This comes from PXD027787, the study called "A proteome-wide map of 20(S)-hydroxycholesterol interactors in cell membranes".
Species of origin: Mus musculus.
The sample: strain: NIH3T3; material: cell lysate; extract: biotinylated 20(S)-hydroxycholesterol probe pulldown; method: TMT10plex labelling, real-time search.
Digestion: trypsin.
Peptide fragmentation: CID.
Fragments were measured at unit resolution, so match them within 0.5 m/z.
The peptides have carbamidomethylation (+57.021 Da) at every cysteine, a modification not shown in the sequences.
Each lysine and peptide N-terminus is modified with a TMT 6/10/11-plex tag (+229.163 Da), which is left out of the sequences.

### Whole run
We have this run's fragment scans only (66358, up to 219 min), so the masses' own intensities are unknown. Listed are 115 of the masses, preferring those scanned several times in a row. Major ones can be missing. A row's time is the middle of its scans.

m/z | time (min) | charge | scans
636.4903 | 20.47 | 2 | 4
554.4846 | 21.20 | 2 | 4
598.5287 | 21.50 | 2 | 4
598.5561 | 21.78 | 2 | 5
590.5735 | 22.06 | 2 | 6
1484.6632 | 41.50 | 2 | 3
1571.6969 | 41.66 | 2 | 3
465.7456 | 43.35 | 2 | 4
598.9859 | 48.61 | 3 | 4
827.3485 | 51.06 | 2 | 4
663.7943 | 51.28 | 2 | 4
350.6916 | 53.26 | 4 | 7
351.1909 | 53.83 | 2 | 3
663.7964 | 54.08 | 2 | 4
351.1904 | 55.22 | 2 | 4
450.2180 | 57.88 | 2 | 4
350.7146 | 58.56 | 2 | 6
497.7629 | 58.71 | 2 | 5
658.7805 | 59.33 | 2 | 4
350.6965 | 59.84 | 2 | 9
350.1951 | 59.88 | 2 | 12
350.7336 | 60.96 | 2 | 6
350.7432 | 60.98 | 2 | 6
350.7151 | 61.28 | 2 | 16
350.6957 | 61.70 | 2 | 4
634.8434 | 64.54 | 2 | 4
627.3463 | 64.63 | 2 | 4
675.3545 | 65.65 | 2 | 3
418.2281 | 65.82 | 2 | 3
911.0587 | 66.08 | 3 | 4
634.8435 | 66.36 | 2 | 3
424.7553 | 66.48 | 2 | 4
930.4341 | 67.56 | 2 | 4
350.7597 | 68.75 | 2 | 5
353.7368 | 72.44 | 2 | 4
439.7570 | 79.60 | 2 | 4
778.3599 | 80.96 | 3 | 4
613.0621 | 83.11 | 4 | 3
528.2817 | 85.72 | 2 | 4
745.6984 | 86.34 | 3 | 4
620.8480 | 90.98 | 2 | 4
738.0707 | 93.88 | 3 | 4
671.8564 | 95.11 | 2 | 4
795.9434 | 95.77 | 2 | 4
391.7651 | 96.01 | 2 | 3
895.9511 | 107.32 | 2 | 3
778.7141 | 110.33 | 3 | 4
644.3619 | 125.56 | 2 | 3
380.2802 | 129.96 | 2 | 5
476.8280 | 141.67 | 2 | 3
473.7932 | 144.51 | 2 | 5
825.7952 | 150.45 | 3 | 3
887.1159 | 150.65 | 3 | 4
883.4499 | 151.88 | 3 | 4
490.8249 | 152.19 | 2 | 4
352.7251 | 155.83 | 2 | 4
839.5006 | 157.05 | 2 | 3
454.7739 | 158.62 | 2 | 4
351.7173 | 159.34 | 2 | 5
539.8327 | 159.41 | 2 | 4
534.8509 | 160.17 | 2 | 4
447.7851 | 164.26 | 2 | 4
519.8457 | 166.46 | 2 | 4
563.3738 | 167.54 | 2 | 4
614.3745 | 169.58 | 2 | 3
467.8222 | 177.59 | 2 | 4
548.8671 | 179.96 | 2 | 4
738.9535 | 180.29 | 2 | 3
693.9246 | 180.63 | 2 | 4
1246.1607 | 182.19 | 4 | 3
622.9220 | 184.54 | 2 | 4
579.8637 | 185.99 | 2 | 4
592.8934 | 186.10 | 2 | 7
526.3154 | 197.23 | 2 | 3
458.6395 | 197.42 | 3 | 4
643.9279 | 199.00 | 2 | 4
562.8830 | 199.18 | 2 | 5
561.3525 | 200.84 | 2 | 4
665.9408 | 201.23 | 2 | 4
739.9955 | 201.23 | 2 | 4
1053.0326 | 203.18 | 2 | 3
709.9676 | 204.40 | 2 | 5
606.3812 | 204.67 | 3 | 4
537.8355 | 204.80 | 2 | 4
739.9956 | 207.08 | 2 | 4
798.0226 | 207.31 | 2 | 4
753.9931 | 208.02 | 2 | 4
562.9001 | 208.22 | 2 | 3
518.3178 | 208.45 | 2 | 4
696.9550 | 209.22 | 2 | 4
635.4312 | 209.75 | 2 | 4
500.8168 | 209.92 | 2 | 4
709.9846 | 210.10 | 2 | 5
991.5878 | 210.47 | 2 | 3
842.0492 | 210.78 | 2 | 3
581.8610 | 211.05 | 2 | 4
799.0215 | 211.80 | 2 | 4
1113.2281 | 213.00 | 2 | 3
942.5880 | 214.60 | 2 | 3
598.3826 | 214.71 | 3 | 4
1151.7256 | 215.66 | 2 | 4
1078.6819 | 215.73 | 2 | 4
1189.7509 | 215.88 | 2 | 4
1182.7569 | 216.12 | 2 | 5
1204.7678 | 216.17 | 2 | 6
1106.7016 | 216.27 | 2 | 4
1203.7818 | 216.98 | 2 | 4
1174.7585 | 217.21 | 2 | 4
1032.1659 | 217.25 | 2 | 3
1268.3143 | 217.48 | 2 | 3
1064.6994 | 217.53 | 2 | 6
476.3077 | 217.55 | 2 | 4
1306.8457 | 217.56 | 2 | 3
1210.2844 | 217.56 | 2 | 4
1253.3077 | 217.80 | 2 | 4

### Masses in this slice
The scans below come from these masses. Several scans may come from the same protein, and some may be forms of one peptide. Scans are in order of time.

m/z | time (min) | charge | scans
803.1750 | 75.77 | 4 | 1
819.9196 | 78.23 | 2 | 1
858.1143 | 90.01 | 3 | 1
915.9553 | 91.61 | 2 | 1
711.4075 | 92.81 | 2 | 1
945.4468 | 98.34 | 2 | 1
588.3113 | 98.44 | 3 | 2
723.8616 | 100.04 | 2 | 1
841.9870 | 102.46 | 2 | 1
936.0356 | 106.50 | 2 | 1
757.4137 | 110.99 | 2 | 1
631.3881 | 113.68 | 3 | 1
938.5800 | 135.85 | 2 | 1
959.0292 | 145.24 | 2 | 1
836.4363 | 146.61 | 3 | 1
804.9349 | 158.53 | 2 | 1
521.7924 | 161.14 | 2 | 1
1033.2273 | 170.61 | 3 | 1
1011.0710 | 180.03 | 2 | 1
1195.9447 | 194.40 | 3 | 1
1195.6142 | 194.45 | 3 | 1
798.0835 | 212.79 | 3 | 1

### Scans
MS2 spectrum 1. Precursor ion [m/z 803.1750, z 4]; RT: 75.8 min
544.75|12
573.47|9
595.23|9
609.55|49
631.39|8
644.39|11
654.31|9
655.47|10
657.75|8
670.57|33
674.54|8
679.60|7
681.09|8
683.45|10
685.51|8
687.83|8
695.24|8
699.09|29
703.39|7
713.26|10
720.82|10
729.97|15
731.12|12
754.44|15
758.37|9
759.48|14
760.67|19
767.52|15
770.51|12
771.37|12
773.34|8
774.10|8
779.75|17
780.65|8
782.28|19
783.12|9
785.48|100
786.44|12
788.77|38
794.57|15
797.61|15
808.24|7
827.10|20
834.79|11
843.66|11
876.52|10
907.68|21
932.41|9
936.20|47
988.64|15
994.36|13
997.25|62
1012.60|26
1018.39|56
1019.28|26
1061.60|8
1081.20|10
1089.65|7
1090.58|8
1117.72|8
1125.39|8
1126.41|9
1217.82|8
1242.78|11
Ion assignments: 544.75: b7++ or y8++; 573.47: y9++; 609.55: b8++; 657.75: b9++; 670.57: y11++; 674.54: b5+; 699.09: y12++; 729.97: b11++; 808.24: b13++; 827.10: y15++; 843.66: b14++; 876.52: y16++; 907.68: b15++; 936.20: b16++; 997.25: y19++; 1061.60: y20++ or b19++; 1217.82: b8+; 1242.78: y10+
Suggested sequence: GESGNKGEPGSVGAQGPPGPSGEEGKR
Chance of being right: 99%
Other candidates: none found
From: Collagen alpha-2(I) chain (Col1a2, Q01149)

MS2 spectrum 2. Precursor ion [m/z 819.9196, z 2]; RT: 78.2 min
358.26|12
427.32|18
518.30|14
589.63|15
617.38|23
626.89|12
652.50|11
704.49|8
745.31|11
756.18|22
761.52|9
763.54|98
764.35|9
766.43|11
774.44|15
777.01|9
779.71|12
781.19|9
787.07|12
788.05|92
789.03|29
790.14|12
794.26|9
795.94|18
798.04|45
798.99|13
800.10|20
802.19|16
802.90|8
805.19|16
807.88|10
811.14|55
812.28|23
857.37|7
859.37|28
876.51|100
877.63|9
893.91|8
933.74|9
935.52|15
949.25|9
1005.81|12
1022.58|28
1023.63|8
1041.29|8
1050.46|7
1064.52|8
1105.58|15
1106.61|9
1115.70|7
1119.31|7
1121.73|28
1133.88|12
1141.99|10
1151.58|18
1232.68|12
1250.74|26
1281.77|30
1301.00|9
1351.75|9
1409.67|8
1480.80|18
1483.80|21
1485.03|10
Ion assignments: 358.26: b1+; 518.30: b2+; 617.38: b3+; 704.49: b4+; 761.52: b5+; 763.54: y7+; 764.35: y7+ isotope; 811.14: precursor-H2O++; 876.51: b6+; 877.63: b6+ isotope; 935.52: y9+; 1022.58: y10+; 1023.63: y10+ isotope; 1050.46: b8+; 1121.73: y11+; 1151.58: b9+; 1232.68: b10-H2O+; 1250.74: b10+; 1281.77: y12+; 1351.75: b11+
Suggested sequence: QCVSGDSSTVTLR
Chance of being right: 99%
Other candidates: none found
From: Probable cysteine--tRNA ligase, mitochondrial (Cars2, Q8BYM8)

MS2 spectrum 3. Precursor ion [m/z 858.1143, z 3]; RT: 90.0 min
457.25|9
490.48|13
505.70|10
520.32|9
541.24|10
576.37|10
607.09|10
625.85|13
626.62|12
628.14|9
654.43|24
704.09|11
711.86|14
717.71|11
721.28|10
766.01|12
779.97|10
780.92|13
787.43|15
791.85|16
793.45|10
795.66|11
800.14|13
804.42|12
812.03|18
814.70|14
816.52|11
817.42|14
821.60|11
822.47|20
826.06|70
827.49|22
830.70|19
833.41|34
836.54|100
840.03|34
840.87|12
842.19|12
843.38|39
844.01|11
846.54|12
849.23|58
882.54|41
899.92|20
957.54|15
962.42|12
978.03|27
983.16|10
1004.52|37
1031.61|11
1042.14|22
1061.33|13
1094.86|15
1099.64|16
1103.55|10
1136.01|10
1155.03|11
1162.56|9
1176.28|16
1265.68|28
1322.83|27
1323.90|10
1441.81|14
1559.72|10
Ion assignments: 490.48: y3+; 625.85: y11++; 654.43: y12++; 787.43: b16++; 899.92: b18++; 978.03: b20++; 1042.14: b21++; 1265.68: b12+
Suggested sequence: GAPGPDGNNGAQGPPGPQGVQGGK
Chance of being right: 60%
Other candidates: other (prob. 40%)
From: Collagen alpha-2(I) chain (Col1a2, Q01149), if the peptide is right

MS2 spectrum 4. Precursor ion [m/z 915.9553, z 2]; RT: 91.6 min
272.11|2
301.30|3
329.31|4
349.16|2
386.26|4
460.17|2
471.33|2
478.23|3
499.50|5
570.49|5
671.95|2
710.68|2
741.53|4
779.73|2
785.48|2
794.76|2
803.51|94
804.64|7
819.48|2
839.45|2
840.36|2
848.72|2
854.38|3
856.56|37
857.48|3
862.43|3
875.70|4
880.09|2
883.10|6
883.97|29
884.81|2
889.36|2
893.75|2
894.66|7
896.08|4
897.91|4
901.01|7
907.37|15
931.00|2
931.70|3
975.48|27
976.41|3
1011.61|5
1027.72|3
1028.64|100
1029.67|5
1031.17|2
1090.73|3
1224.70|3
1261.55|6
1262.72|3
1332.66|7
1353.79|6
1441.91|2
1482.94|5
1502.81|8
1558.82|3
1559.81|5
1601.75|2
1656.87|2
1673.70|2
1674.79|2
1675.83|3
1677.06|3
Ion assignments: 301.30: a1+; 329.31: b1+; 349.16: y3+; 386.26: b2+; 471.33: a3+; 478.23: y4+; 499.50: b3+; 570.49: b4+; 741.53: b6+; 785.48: y7-H2O+; 803.51: y7+; 804.64: y7+ isotope; 856.56: b7+; 857.48: b7+ isotope; 907.37: precursor-H2O++; 975.48: y9+; 976.41: y9+ isotope; 1011.61: b9-NH3+; 1028.64: b9+; 1029.67: b9+ isotope; 1224.70: b11+; 1261.55: y12+; 1262.72: y12+ isotope; 1332.66: y13+; 1353.79: b12+; 1482.94: b13+; 1502.81: y15+; 1656.87: b15+
Suggested sequence: VGLAGNDGDPVEESSR
Chance of being right: 99%
Other candidates: none found
From: Cell growth regulator with RING finger domain protein 1 (Cgrrf1, Q8BMJ7)

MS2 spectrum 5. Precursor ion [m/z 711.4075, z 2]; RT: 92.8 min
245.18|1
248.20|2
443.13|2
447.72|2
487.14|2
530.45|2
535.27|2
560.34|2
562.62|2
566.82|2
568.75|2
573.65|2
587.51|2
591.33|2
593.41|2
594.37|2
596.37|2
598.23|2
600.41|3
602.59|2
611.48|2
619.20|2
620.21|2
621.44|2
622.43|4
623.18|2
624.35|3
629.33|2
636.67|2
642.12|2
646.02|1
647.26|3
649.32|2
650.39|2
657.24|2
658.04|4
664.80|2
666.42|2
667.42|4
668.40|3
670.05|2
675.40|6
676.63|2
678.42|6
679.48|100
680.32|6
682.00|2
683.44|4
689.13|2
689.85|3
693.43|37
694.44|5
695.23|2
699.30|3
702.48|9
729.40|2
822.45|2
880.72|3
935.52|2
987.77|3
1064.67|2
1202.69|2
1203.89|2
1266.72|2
Ion assignments: 487.14: b2+; 594.37: y3+; 600.41: b3+; 675.40: y4-H2O+; 693.43: y4+; 694.44: y4+ isotope; 702.48: precursor-H2O++; 729.40: b4+
Suggested sequence: QEIEVM[+15.9949]AK
Chance of being right: 99%
Other candidates: none found
From: CAAX prenyl protease 1 homolog (Zmpste24, Q80W54)

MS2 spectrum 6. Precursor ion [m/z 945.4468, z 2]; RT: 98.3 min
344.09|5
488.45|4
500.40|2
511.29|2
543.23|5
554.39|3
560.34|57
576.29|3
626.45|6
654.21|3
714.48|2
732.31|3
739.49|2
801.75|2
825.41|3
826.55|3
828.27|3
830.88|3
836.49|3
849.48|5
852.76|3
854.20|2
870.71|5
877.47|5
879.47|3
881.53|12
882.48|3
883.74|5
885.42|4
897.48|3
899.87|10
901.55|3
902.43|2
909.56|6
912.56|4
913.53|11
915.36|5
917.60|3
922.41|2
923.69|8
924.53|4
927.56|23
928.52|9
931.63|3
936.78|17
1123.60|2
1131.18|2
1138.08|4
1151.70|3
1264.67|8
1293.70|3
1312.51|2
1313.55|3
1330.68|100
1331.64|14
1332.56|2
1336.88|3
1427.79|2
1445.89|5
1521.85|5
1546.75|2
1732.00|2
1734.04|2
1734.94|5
Ion assignments: 511.29: y4-H2O+; 543.23: b3-NH3+; 560.34: b3+; 626.45: y5+; 714.48: b5+; 739.49: y6+; 849.48: a6+; 877.47: b6+; 881.53: y7-H2O+; 936.78: precursor-H2O++; 1123.60: a8+; 1151.70: b8+; 1264.67: b9+; 1330.68: y11+; 1331.64: y11+ isotope; 1427.79: y12-H2O+; 1445.89: y12+; 1521.85: b11+; 1546.75: y13+
Suggested sequence: NTDPGYNCLPCPPR
Chance of being right: 99%
Other candidates: none found
From: Thrombospondin-1 (Thbs1, P35441)

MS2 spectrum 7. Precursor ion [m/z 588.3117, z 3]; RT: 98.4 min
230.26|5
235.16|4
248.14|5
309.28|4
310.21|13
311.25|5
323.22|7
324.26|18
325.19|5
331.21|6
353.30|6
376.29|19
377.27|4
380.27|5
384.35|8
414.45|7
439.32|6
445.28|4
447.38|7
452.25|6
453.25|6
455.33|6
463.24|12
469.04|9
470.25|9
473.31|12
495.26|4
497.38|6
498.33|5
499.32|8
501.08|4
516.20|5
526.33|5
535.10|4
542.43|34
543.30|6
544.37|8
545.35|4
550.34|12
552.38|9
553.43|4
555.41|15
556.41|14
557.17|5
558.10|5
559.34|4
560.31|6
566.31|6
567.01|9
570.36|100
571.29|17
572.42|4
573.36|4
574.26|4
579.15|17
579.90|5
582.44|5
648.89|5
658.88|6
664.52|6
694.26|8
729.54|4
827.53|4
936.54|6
Ion assignments: 331.21: b1+; 376.29: y1+; 377.27: y1+ isotope; 447.38: y2+; 469.04: b7++; 516.20: b3+; 542.43: y8++; 550.34: b8++; 579.15: b9++; 694.26: b11++; 827.53: y5+; 936.54: b7+
Suggested sequence: TGQYSGIYGCAK
Chance of being right: 99%
Other candidates: none found
From: Mitochondrial adenyl nucleotide antiporter SLC25A24 (Slc25a24, Q8BMD8)

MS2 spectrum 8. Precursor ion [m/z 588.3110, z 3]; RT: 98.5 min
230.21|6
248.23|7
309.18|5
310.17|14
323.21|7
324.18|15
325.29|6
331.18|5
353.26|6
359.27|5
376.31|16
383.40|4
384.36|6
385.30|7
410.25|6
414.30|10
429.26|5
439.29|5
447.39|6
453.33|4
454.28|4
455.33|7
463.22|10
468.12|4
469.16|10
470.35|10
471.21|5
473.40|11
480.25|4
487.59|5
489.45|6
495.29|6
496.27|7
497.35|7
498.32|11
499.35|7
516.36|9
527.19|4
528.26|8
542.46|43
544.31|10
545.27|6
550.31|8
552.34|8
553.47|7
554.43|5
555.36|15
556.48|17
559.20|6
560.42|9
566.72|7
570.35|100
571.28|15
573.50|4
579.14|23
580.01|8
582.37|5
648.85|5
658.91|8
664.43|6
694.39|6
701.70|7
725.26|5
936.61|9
Same precursor as scan 7 and at about the same time. The peaks in common include that scan's b3+, b7+, b7++, b8++, b9++, y1+, y2+ and y8++.
Ion assignments: 331.18: b1+; 376.31: y1+; 414.30: y5++; 447.39: y2+; 469.16: b7++; 498.32: b3-H2O+; 516.36: b3+; 542.46: y8++; 550.31: b8++; 579.14: b9++; 664.43: y4+; 936.61: b7+
Suggested sequence: TGQYSGIYGCAK
Chance of being right: 99%
Other candidates: none found
From: Mitochondrial adenyl nucleotide antiporter SLC25A24 (Slc25a24, Q8BMD8)

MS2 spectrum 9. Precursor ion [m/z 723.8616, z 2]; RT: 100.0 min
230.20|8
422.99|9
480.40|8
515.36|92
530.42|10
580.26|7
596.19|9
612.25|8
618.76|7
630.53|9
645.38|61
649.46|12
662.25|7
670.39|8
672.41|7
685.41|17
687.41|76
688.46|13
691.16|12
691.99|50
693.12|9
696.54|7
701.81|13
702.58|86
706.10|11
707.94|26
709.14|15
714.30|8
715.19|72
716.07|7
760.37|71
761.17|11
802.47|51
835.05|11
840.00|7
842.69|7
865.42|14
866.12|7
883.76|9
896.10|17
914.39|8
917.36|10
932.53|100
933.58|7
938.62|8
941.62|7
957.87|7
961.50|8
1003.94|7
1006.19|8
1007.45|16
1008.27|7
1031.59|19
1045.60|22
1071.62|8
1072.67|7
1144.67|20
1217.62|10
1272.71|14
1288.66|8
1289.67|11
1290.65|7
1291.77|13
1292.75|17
Ion assignments: 515.36: y4+; 530.42: b2+; 630.53: y5+; 645.38: b3+; 670.39: y6-NH3+; 687.41: y6+; 688.46: y6+ isotope; 715.19: precursor-H2O++; 760.37: b4+; 761.17: b4+ isotope; 802.47: y7+; 914.39: b6-H2O+; 917.36: y8+; 932.53: b6+; 933.58: b6+ isotope; 1031.59: y9+; 1045.60: b7+; 1144.67: b8+; 1272.71: b9+
Suggested sequence: WNDDGDLVQR
Chance of being right: 99%
Other candidates: none found
From: Retinoic acid early-inducible protein 1-gamma (Raet1c, O08604)

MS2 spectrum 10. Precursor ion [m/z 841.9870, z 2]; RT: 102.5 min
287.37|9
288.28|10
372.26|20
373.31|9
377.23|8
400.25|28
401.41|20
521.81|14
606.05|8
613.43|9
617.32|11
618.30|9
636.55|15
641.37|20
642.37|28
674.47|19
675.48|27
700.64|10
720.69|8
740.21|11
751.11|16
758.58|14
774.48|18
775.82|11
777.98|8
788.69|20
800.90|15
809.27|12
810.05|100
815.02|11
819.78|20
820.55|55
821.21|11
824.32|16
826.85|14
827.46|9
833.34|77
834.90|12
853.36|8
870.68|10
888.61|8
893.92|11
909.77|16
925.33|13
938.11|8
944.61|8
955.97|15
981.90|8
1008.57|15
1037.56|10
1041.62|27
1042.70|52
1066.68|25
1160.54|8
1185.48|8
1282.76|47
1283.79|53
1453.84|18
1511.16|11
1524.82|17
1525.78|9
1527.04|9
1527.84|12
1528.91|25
Ion assignments: 287.37: b1+; 372.26: a2+; 400.25: b2+; 613.43: a5+; 617.32: y4+; 641.37: b5+; 674.47: y5+; 833.34: precursor-NH3++; 944.61: y8+; 1008.57: b9+; 1041.62: y9+; 1282.76: y12+
Suggested sequence: GLPGSPGNVGPSGK selected as M+1
Chance of being right: 99%
Other candidates: none found
From: Collagen alpha-2(I) chain (Col1a2, Q01149)

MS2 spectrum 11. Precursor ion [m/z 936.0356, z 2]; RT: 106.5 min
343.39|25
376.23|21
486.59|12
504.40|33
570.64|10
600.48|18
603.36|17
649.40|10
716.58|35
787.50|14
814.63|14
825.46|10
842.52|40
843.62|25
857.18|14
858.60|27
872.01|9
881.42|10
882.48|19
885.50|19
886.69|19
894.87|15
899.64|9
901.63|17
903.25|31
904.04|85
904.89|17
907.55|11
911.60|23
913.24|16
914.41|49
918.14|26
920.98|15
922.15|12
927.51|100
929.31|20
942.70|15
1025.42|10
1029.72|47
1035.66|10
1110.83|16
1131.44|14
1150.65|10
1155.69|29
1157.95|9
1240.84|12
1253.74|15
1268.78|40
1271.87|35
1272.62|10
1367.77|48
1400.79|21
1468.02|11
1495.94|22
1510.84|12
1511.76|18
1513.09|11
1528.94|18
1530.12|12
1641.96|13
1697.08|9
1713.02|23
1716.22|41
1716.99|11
Ion assignments: 343.39: b1+; 376.23: y1+; 504.40: y2+; 600.48: b3+; 603.36: y3+; 716.58: y4+; 814.63: a5+; 825.46: b5-NH3+; 842.52: b5+; 843.62: b5+ isotope; 911.60: b6-H2O+; 927.51: precursor-H2O++; 942.70: y6+; 1029.72: y7+; 1155.69: b8+; 1157.95: y8+; 1253.74: y9-H2O+; 1268.78: b9+; 1271.87: y9+; 1367.77: b10+; 1400.79: y10+; 1495.94: b11+; 1510.84: y11-H2O+; 1528.94: y11+; 1530.12: y11+ isotope
Suggested sequence: LQENQSPELVQK
Chance of being right: 99%
Other candidates: none found
From: Protein OS-9 (Os9, Q8K2C7)

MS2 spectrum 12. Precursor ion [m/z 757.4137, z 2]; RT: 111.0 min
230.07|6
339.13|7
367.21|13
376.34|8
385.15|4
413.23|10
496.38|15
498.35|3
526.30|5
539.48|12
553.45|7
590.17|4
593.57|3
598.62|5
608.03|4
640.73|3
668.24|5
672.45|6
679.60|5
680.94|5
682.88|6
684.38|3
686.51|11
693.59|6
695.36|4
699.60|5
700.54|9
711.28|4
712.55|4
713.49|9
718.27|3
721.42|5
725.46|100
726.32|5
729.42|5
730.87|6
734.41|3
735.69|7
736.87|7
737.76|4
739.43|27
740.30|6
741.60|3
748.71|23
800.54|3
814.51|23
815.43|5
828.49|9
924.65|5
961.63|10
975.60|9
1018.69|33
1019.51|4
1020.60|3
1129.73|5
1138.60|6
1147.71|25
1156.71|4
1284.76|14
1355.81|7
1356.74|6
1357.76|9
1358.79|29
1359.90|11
Ion assignments: 367.21: b1+; 376.34: y1+; 496.38: b2+; 539.48: y2+; 553.45: b3+; 672.45: a4+; 686.51: y3+; 700.54: b4+; 739.43: b5-H2O+; 740.30: b5-H2O+ isotope; 748.71: precursor-H2O++; 800.54: a6+; 814.51: y5+; 815.43: y5+ isotope; 828.49: b6+; 961.63: y6+; 975.60: b7+; 1018.69: y7+; 1019.51: y7+ isotope; 1129.73: y8-H2O+; 1138.60: b8+; 1147.71: y8+
Suggested sequence: HEGFGAFYK
Chance of being right: 99%
Other candidates: none found
From: Mitochondrial adenyl nucleotide antiporter SLC25A24 (Slc25a24, Q8BMD8)

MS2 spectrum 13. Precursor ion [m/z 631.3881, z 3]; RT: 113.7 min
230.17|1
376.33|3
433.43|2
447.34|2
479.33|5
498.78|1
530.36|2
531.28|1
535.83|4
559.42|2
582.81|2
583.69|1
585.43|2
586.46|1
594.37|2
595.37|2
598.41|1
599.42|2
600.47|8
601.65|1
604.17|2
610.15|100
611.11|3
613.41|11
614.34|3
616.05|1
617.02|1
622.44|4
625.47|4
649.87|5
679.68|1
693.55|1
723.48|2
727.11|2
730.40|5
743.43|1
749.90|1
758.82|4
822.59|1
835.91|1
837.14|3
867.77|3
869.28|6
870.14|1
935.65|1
Ion assignments: 376.33: y1+; 447.34: y2+; 479.33: b4++; 535.83: b5++; 594.37: y3+; 600.47: b6++; 625.47: precursor-H2O+++; 649.87: b7++; 758.82: b9++
Suggested sequence: LKQEIEVM[+15.9949]AK
Chance of being right: 99%
Other candidates: none found
From: CAAX prenyl protease 1 homolog (Zmpste24, Q80W54)

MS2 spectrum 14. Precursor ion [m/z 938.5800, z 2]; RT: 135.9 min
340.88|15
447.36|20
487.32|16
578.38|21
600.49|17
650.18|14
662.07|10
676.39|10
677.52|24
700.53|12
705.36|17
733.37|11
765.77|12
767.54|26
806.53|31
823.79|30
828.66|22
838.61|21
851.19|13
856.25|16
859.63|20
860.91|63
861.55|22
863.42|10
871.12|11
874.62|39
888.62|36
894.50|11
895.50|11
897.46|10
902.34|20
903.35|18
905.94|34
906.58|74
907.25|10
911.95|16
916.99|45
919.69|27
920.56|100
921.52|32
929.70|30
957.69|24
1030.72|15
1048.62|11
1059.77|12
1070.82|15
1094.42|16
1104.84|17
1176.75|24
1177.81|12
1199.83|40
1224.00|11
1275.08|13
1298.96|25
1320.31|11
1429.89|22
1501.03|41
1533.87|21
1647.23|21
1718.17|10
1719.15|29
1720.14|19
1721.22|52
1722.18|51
Relative to scan 13, this peptide measures about 16.00 Da lighter. The peaks in common include that scan's b6++, b7++ and y2+. Moved by the same mass: scan 13's y3+ to 578.38.
Ion assignments: 447.36: y2+; 578.38: y3+; 600.49: b6++; 650.18: b7++; 677.52: y4+; 700.53: b2+; 767.54: y9++; 806.53: y5+; 828.66: b3+; 919.69: y6+; 929.70: precursor-H2O++; 957.69: b4+; 1048.62: y7+; 1070.82: b5+; 1176.75: y8+; 1177.81: y8+ isotope; 1199.83: b6+; 1298.96: b7+; 1429.89: b8+; 1501.03: b9+; 1533.87: y9+
Suggested sequence: LKQEIEVMAK
Chance of being right: 99%
Other candidates: none found
From: CAAX prenyl protease 1 homolog (Zmpste24, Q80W54)

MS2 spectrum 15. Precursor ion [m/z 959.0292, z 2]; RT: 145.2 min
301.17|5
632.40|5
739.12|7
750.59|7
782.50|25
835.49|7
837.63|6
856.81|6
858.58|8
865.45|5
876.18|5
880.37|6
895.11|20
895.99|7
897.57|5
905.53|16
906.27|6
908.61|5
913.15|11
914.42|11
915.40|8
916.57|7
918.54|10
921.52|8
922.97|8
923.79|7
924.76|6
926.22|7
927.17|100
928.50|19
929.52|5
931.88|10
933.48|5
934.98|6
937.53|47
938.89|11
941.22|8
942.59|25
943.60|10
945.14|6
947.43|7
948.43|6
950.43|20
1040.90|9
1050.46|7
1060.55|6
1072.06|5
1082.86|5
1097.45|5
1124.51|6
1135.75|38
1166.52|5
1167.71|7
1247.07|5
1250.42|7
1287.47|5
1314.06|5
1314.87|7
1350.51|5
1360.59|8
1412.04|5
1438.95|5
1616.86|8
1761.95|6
Ion assignments: 301.17: b1+; 782.50: b6+; 908.61: y5-NH3+; 950.43: precursor-H2O++; 1135.75: y7+; 1616.86: y12+
Suggested sequence: APTPADPLWYEAK
Chance of being right: 90%
Other candidates: none found
From: Retinoic acid early-inducible protein 1-gamma (Raet1c, O08604)

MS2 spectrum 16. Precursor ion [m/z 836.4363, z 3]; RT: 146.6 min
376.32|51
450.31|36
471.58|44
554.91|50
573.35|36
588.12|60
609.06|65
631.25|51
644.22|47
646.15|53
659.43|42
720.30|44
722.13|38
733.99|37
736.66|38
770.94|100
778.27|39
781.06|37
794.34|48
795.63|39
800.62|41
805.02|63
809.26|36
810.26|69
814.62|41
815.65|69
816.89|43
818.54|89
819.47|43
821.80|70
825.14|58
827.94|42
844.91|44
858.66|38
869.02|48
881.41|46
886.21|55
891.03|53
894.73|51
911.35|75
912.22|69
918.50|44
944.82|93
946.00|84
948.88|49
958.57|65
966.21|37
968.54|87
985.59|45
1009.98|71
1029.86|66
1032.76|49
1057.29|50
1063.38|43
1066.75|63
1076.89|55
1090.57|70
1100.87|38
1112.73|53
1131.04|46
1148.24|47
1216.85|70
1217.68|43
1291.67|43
Ion assignments: 450.31: y3+; 609.06: b10++; 778.27: b13++; 821.80: b14++; 944.82: b16++; 1009.98: y19++; 1029.86: b18++; 1066.75: y9+; 1291.67: y11+
Suggested sequence: MQAQATVEGAPQLSM[+15.9949]VGLFQR
Chance of being right: 60%
Other candidates: other (prob. 40%)
From: Mitochondrial adenyl nucleotide antiporter SLC25A24 (Slc25a24, Q8BMD8), if the peptide is right

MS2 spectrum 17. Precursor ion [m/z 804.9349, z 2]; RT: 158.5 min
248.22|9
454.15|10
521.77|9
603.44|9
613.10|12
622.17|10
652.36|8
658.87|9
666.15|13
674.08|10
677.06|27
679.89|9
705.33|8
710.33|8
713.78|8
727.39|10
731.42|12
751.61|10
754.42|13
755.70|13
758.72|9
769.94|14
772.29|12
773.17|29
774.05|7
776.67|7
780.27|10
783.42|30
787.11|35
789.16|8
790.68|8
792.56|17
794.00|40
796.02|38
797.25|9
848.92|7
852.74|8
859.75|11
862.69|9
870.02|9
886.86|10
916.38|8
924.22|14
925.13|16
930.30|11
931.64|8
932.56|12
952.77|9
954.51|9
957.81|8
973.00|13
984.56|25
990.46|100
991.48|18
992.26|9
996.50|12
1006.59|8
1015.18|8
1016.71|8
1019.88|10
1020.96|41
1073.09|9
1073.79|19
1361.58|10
Ion assignments: no ion series assigned
Suggested sequence: unassigned

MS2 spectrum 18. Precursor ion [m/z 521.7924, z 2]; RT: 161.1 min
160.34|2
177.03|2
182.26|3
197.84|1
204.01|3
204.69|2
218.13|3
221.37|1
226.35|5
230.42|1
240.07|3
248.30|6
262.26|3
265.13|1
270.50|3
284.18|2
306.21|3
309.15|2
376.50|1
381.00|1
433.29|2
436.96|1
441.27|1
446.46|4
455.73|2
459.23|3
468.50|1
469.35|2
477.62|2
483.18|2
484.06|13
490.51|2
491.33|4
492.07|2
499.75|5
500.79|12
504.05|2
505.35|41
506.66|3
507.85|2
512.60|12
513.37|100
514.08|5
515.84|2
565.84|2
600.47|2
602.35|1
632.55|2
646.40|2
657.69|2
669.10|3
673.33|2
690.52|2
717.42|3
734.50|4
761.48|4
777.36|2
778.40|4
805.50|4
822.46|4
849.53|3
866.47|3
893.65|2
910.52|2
Ion assignments: no ion series assigned
Suggested sequence: none found

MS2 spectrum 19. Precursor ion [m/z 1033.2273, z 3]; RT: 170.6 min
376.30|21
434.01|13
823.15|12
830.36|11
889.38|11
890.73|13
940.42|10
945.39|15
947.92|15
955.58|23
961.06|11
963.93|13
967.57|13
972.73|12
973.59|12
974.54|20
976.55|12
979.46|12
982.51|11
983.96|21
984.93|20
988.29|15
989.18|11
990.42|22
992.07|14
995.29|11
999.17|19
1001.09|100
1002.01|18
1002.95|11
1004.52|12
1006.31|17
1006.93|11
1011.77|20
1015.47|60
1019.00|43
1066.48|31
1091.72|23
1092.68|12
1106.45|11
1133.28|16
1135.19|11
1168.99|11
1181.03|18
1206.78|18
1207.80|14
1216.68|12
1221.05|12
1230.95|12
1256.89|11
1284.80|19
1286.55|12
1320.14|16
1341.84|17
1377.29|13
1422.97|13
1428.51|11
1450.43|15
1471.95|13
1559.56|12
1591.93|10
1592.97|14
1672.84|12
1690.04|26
Ion assignments: 830.36: y18++; 889.38: b19++; 945.39: b20++ or y21++; 1066.48: b23++; 1221.05: y28++; 1284.80: b28++; 1591.93: b17+
Suggested sequence: GPSGEPGTAGAPGTAGPQGLLGAPGILGLPGSR selected as M+1
Chance of being right: 65%
Other candidates: other (prob. 35%)
From: Collagen alpha-2(I) chain (Col1a2, Q01149), if the peptide is right

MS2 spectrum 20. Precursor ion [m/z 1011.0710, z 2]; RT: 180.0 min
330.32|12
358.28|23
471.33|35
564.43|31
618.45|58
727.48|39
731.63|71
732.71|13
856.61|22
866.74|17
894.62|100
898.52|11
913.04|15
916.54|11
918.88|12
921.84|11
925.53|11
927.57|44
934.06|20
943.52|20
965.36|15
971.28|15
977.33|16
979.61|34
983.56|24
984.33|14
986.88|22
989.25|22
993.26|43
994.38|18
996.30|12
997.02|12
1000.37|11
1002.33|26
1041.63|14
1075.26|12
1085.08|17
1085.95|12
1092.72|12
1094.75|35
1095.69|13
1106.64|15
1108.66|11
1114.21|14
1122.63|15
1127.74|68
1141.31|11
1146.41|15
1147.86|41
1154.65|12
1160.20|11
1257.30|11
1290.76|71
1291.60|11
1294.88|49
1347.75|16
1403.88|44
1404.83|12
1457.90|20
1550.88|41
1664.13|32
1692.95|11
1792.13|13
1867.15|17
Ion assignments: 330.32: a1+; 358.28: b1+; 471.33: b2+; 564.43: y3+; 618.45: b3+; 727.48: y4+; 731.63: b4+; 732.71: b4+ isotope; 856.61: y5+; 894.62: b5+; 927.57: y6+; 1002.33: precursor-H2O++; 1094.75: b7+; 1095.69: b7+ isotope; 1127.74: y8+; 1290.76: y9+; 1291.60: y9+ isotope; 1294.88: b9+; 1403.88: y10+; 1404.83: y10+ isotope; 1457.90: b10+; 1550.88: y11+; 1664.13: y12+
Suggested sequence: QLFLYLSAEYSTK
Chance of being right: 99%
Other candidates: none found
From: Signal peptidase complex subunit 3 (Spcs3, Q6ZWQ7) (or a close relative)

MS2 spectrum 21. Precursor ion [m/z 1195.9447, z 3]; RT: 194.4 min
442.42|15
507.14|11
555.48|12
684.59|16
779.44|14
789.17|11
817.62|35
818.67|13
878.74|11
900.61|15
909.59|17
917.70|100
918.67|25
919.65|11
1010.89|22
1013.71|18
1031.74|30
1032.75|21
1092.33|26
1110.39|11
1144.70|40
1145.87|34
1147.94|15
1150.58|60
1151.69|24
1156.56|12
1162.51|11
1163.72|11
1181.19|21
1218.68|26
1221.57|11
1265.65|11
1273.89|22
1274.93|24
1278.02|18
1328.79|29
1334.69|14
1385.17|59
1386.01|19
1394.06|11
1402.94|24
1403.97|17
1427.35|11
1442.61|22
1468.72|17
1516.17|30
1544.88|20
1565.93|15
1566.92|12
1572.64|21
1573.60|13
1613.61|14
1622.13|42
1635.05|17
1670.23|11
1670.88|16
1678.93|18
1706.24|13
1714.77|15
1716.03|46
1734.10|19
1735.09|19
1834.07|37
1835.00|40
Ion assignments: 442.42: b2+; 555.48: b3+; 684.59: b4-H2O+; 779.44: y7+; 817.62: b5+; 818.67: b5+ isotope; 900.61: b6-H2O+; 917.70: y14++; 1013.71: b7-H2O+; 1031.74: b7+; 1032.75: b7+ isotope; 1144.70: b8+; 1145.87: b8+ isotope; 1150.58: y10+; 1151.69: y10+ isotope; 1218.68: b17++; 1221.57: y19++; 1265.65: y11+; 1273.89: b9+; 1334.69: y21++; 1385.17: y22++; 1402.94: b10+; 1403.97: b10+ isotope; 1468.72: b21++; 1516.17: y24++; 1565.93: b11+; 1566.92: b11+ isotope; 1622.13: y26++; 1635.05: b12-H2O+; 1670.88: b25++; 1734.10: b13-H2O+; 1735.09: b13-H2O+ isotope
Suggested sequence: IVLFDTLLEEYSVPN[+0.9840]KDNQEESGMEAR
Chance of being right: 75%
Other candidates: other (prob. 25%)
From: CAAX prenyl protease 1 homolog (Zmpste24, Q80W54), if the peptide is right

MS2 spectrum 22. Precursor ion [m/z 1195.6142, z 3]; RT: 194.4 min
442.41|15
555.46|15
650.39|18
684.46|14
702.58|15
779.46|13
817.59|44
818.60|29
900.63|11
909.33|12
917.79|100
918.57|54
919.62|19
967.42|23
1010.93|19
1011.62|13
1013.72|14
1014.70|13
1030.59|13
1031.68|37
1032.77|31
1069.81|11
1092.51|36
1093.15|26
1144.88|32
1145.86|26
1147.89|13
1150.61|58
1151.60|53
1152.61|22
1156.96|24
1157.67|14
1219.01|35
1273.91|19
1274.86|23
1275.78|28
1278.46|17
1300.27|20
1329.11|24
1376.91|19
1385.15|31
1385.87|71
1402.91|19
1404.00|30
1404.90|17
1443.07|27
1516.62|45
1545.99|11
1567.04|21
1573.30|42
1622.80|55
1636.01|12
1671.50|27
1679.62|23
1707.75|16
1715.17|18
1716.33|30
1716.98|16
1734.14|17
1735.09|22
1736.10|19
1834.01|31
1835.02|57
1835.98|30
Ion assignments: 442.41: b2+; 555.46: b3+; 650.39: y6+; 684.46: b4-H2O+; 702.58: b4+; 779.46: y7+; 817.59: b5+; 818.60: b5+ isotope; 900.63: b6-H2O+; 917.79: y14++; 967.42: y15++; 1010.93: y16++ or y24+++; 1013.72: b7-H2O+; 1031.68: b7+; 1032.77: b7+ isotope; 1092.51: y17++; 1144.88: b8+; 1145.86: b8+ isotope; 1150.61: y10+; 1151.60: y10+ isotope; 1156.96: y18++; 1273.91: b9+; 1385.15: y22++; 1402.91: b10+; 1404.00: b20++; 1622.80: y12+; 1834.01: y14+
Suggested sequence: IVLFDTLLEEYSVPNKDNQEESGMEAR
Chance of being right: 99%
Other candidates: none found
From: CAAX prenyl protease 1 homolog (Zmpste24, Q80W54)

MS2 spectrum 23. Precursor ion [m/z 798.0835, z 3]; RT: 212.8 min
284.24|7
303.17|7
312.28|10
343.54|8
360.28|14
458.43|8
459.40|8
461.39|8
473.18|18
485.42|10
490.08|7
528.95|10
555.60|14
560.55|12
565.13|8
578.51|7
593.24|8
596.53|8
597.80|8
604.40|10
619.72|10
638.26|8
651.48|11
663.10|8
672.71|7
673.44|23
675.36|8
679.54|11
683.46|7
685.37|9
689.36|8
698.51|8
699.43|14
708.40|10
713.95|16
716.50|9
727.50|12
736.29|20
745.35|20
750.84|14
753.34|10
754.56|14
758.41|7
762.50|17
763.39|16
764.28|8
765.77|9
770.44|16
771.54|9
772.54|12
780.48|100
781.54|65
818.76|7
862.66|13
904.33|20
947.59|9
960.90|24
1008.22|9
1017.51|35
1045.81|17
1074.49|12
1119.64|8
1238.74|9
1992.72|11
Ion assignments: 303.17: y3+; 343.54: b1+; 360.28: y4+; 473.18: y5+; 528.95: b9++; 578.51: b10++; 619.72: y11++; 685.37: a5+; 698.51: y7-NH3+; 754.56: y14++; 765.77: b13++; 770.44: b6+; 771.54: b6+ isotope; 862.66: y8+; 904.33: b15++; 960.90: b16++; 1008.22: b17-H2O++; 1017.51: b17++; 1045.81: b18++; 1074.49: b19++
Suggested sequence: IPESGGDNGVFDIFELIGGAR
Chance of being right: 90%
Other candidates: none found
From: Thrombospondin-1 (Thbs1, P35441)

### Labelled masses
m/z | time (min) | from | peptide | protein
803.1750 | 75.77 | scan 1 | GESGNKGEPGSVGAQGPPGPSGEEGKR | Col1a2
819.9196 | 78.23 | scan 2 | QCVSGDSSTVTLR | Cars2
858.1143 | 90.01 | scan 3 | GAPGPDGNNGAQGPPGPQGVQGGK (uncertain) | Col1a2, if the peptide is right
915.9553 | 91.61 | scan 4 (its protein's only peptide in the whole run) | VGLAGNDGDPVEESSR | Cgrrf1 (rests on one peptide)
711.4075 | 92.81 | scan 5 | QEIEVM[+15.9949]AK | Zmpste24
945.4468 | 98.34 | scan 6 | NTDPGYNCLPCPPR | Thbs1
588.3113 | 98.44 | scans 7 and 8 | TGQYSGIYGCAK | Slc25a24
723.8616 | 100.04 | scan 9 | WNDDGDLVQR | Raet1c
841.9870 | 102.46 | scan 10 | GLPGSPGNVGPSGK selected as M+1 | Col1a2
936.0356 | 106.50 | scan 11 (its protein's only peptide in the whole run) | LQENQSPELVQK | Os9 (rests on one peptide)
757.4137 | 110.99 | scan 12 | HEGFGAFYK | Slc25a24
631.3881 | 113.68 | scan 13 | LKQEIEVM[+15.9949]AK | Zmpste24
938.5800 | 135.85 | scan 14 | LKQEIEVMAK | Zmpste24
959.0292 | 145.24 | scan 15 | APTPADPLWYEAK | Raet1c
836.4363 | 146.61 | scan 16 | MQAQATVEGAPQLSM[+15.9949]VGLFQR (uncertain) | Slc25a24, if the peptide is right
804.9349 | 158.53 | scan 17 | unlabelled | -
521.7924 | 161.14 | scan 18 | unlabelled | -
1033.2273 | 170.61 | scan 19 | GPSGEPGTAGAPGTAGPQGLLGAPGILGLPGSR selected as M+1 (uncertain) | Col1a2, if the peptide is right
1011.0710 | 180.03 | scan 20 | QLFLYLSAEYSTK | Spcs3 (or a close relative)
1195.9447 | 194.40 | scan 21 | IVLFDTLLEEYSVPN[+0.9840]KDNQEESGMEAR (uncertain) | Zmpste24, if the peptide is right
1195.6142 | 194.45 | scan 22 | IVLFDTLLEEYSVPNKDNQEESGMEAR | Zmpste24
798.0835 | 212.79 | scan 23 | IPESGGDNGVFDIFELIGGAR | Thbs1

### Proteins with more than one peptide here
- Scans 1 and 10: 2 peptides of Collagen alpha-2(I) chain (Col1a2, Q01149). These scans cover residues 361-387 and 457-470 of its 1372 residues. Scans 3 and 19 may belong here too.
- Scans 5, 13, 14 and 22: 3 peptides of CAAX prenyl protease 1 homolog (Zmpste24, Q80W54). These scans cover residues 234-243 and 277-303 of its 475 residues. Scan 21 may belong here too.
- Scans 6 and 23: 2 peptides of Thrombospondin-1 (Thbs1, P35441). These scans cover residues 21-41 and 610-623 of its 1170 residues.
- Scans 7, 8 and 12: 2 peptides of Mitochondrial adenyl nucleotide antiporter SLC25A24 (Slc25a24, Q8BMD8). These scans cover residues 319-330 and 335-343 of its 475 residues. Scan 16 may belong here too.
- Scans 9 and 15: 2 peptides of Retinoic acid early-inducible protein 1-gamma (Raet1c, O08604). These scans cover residues 43-55 and 173-182 of its 253 residues.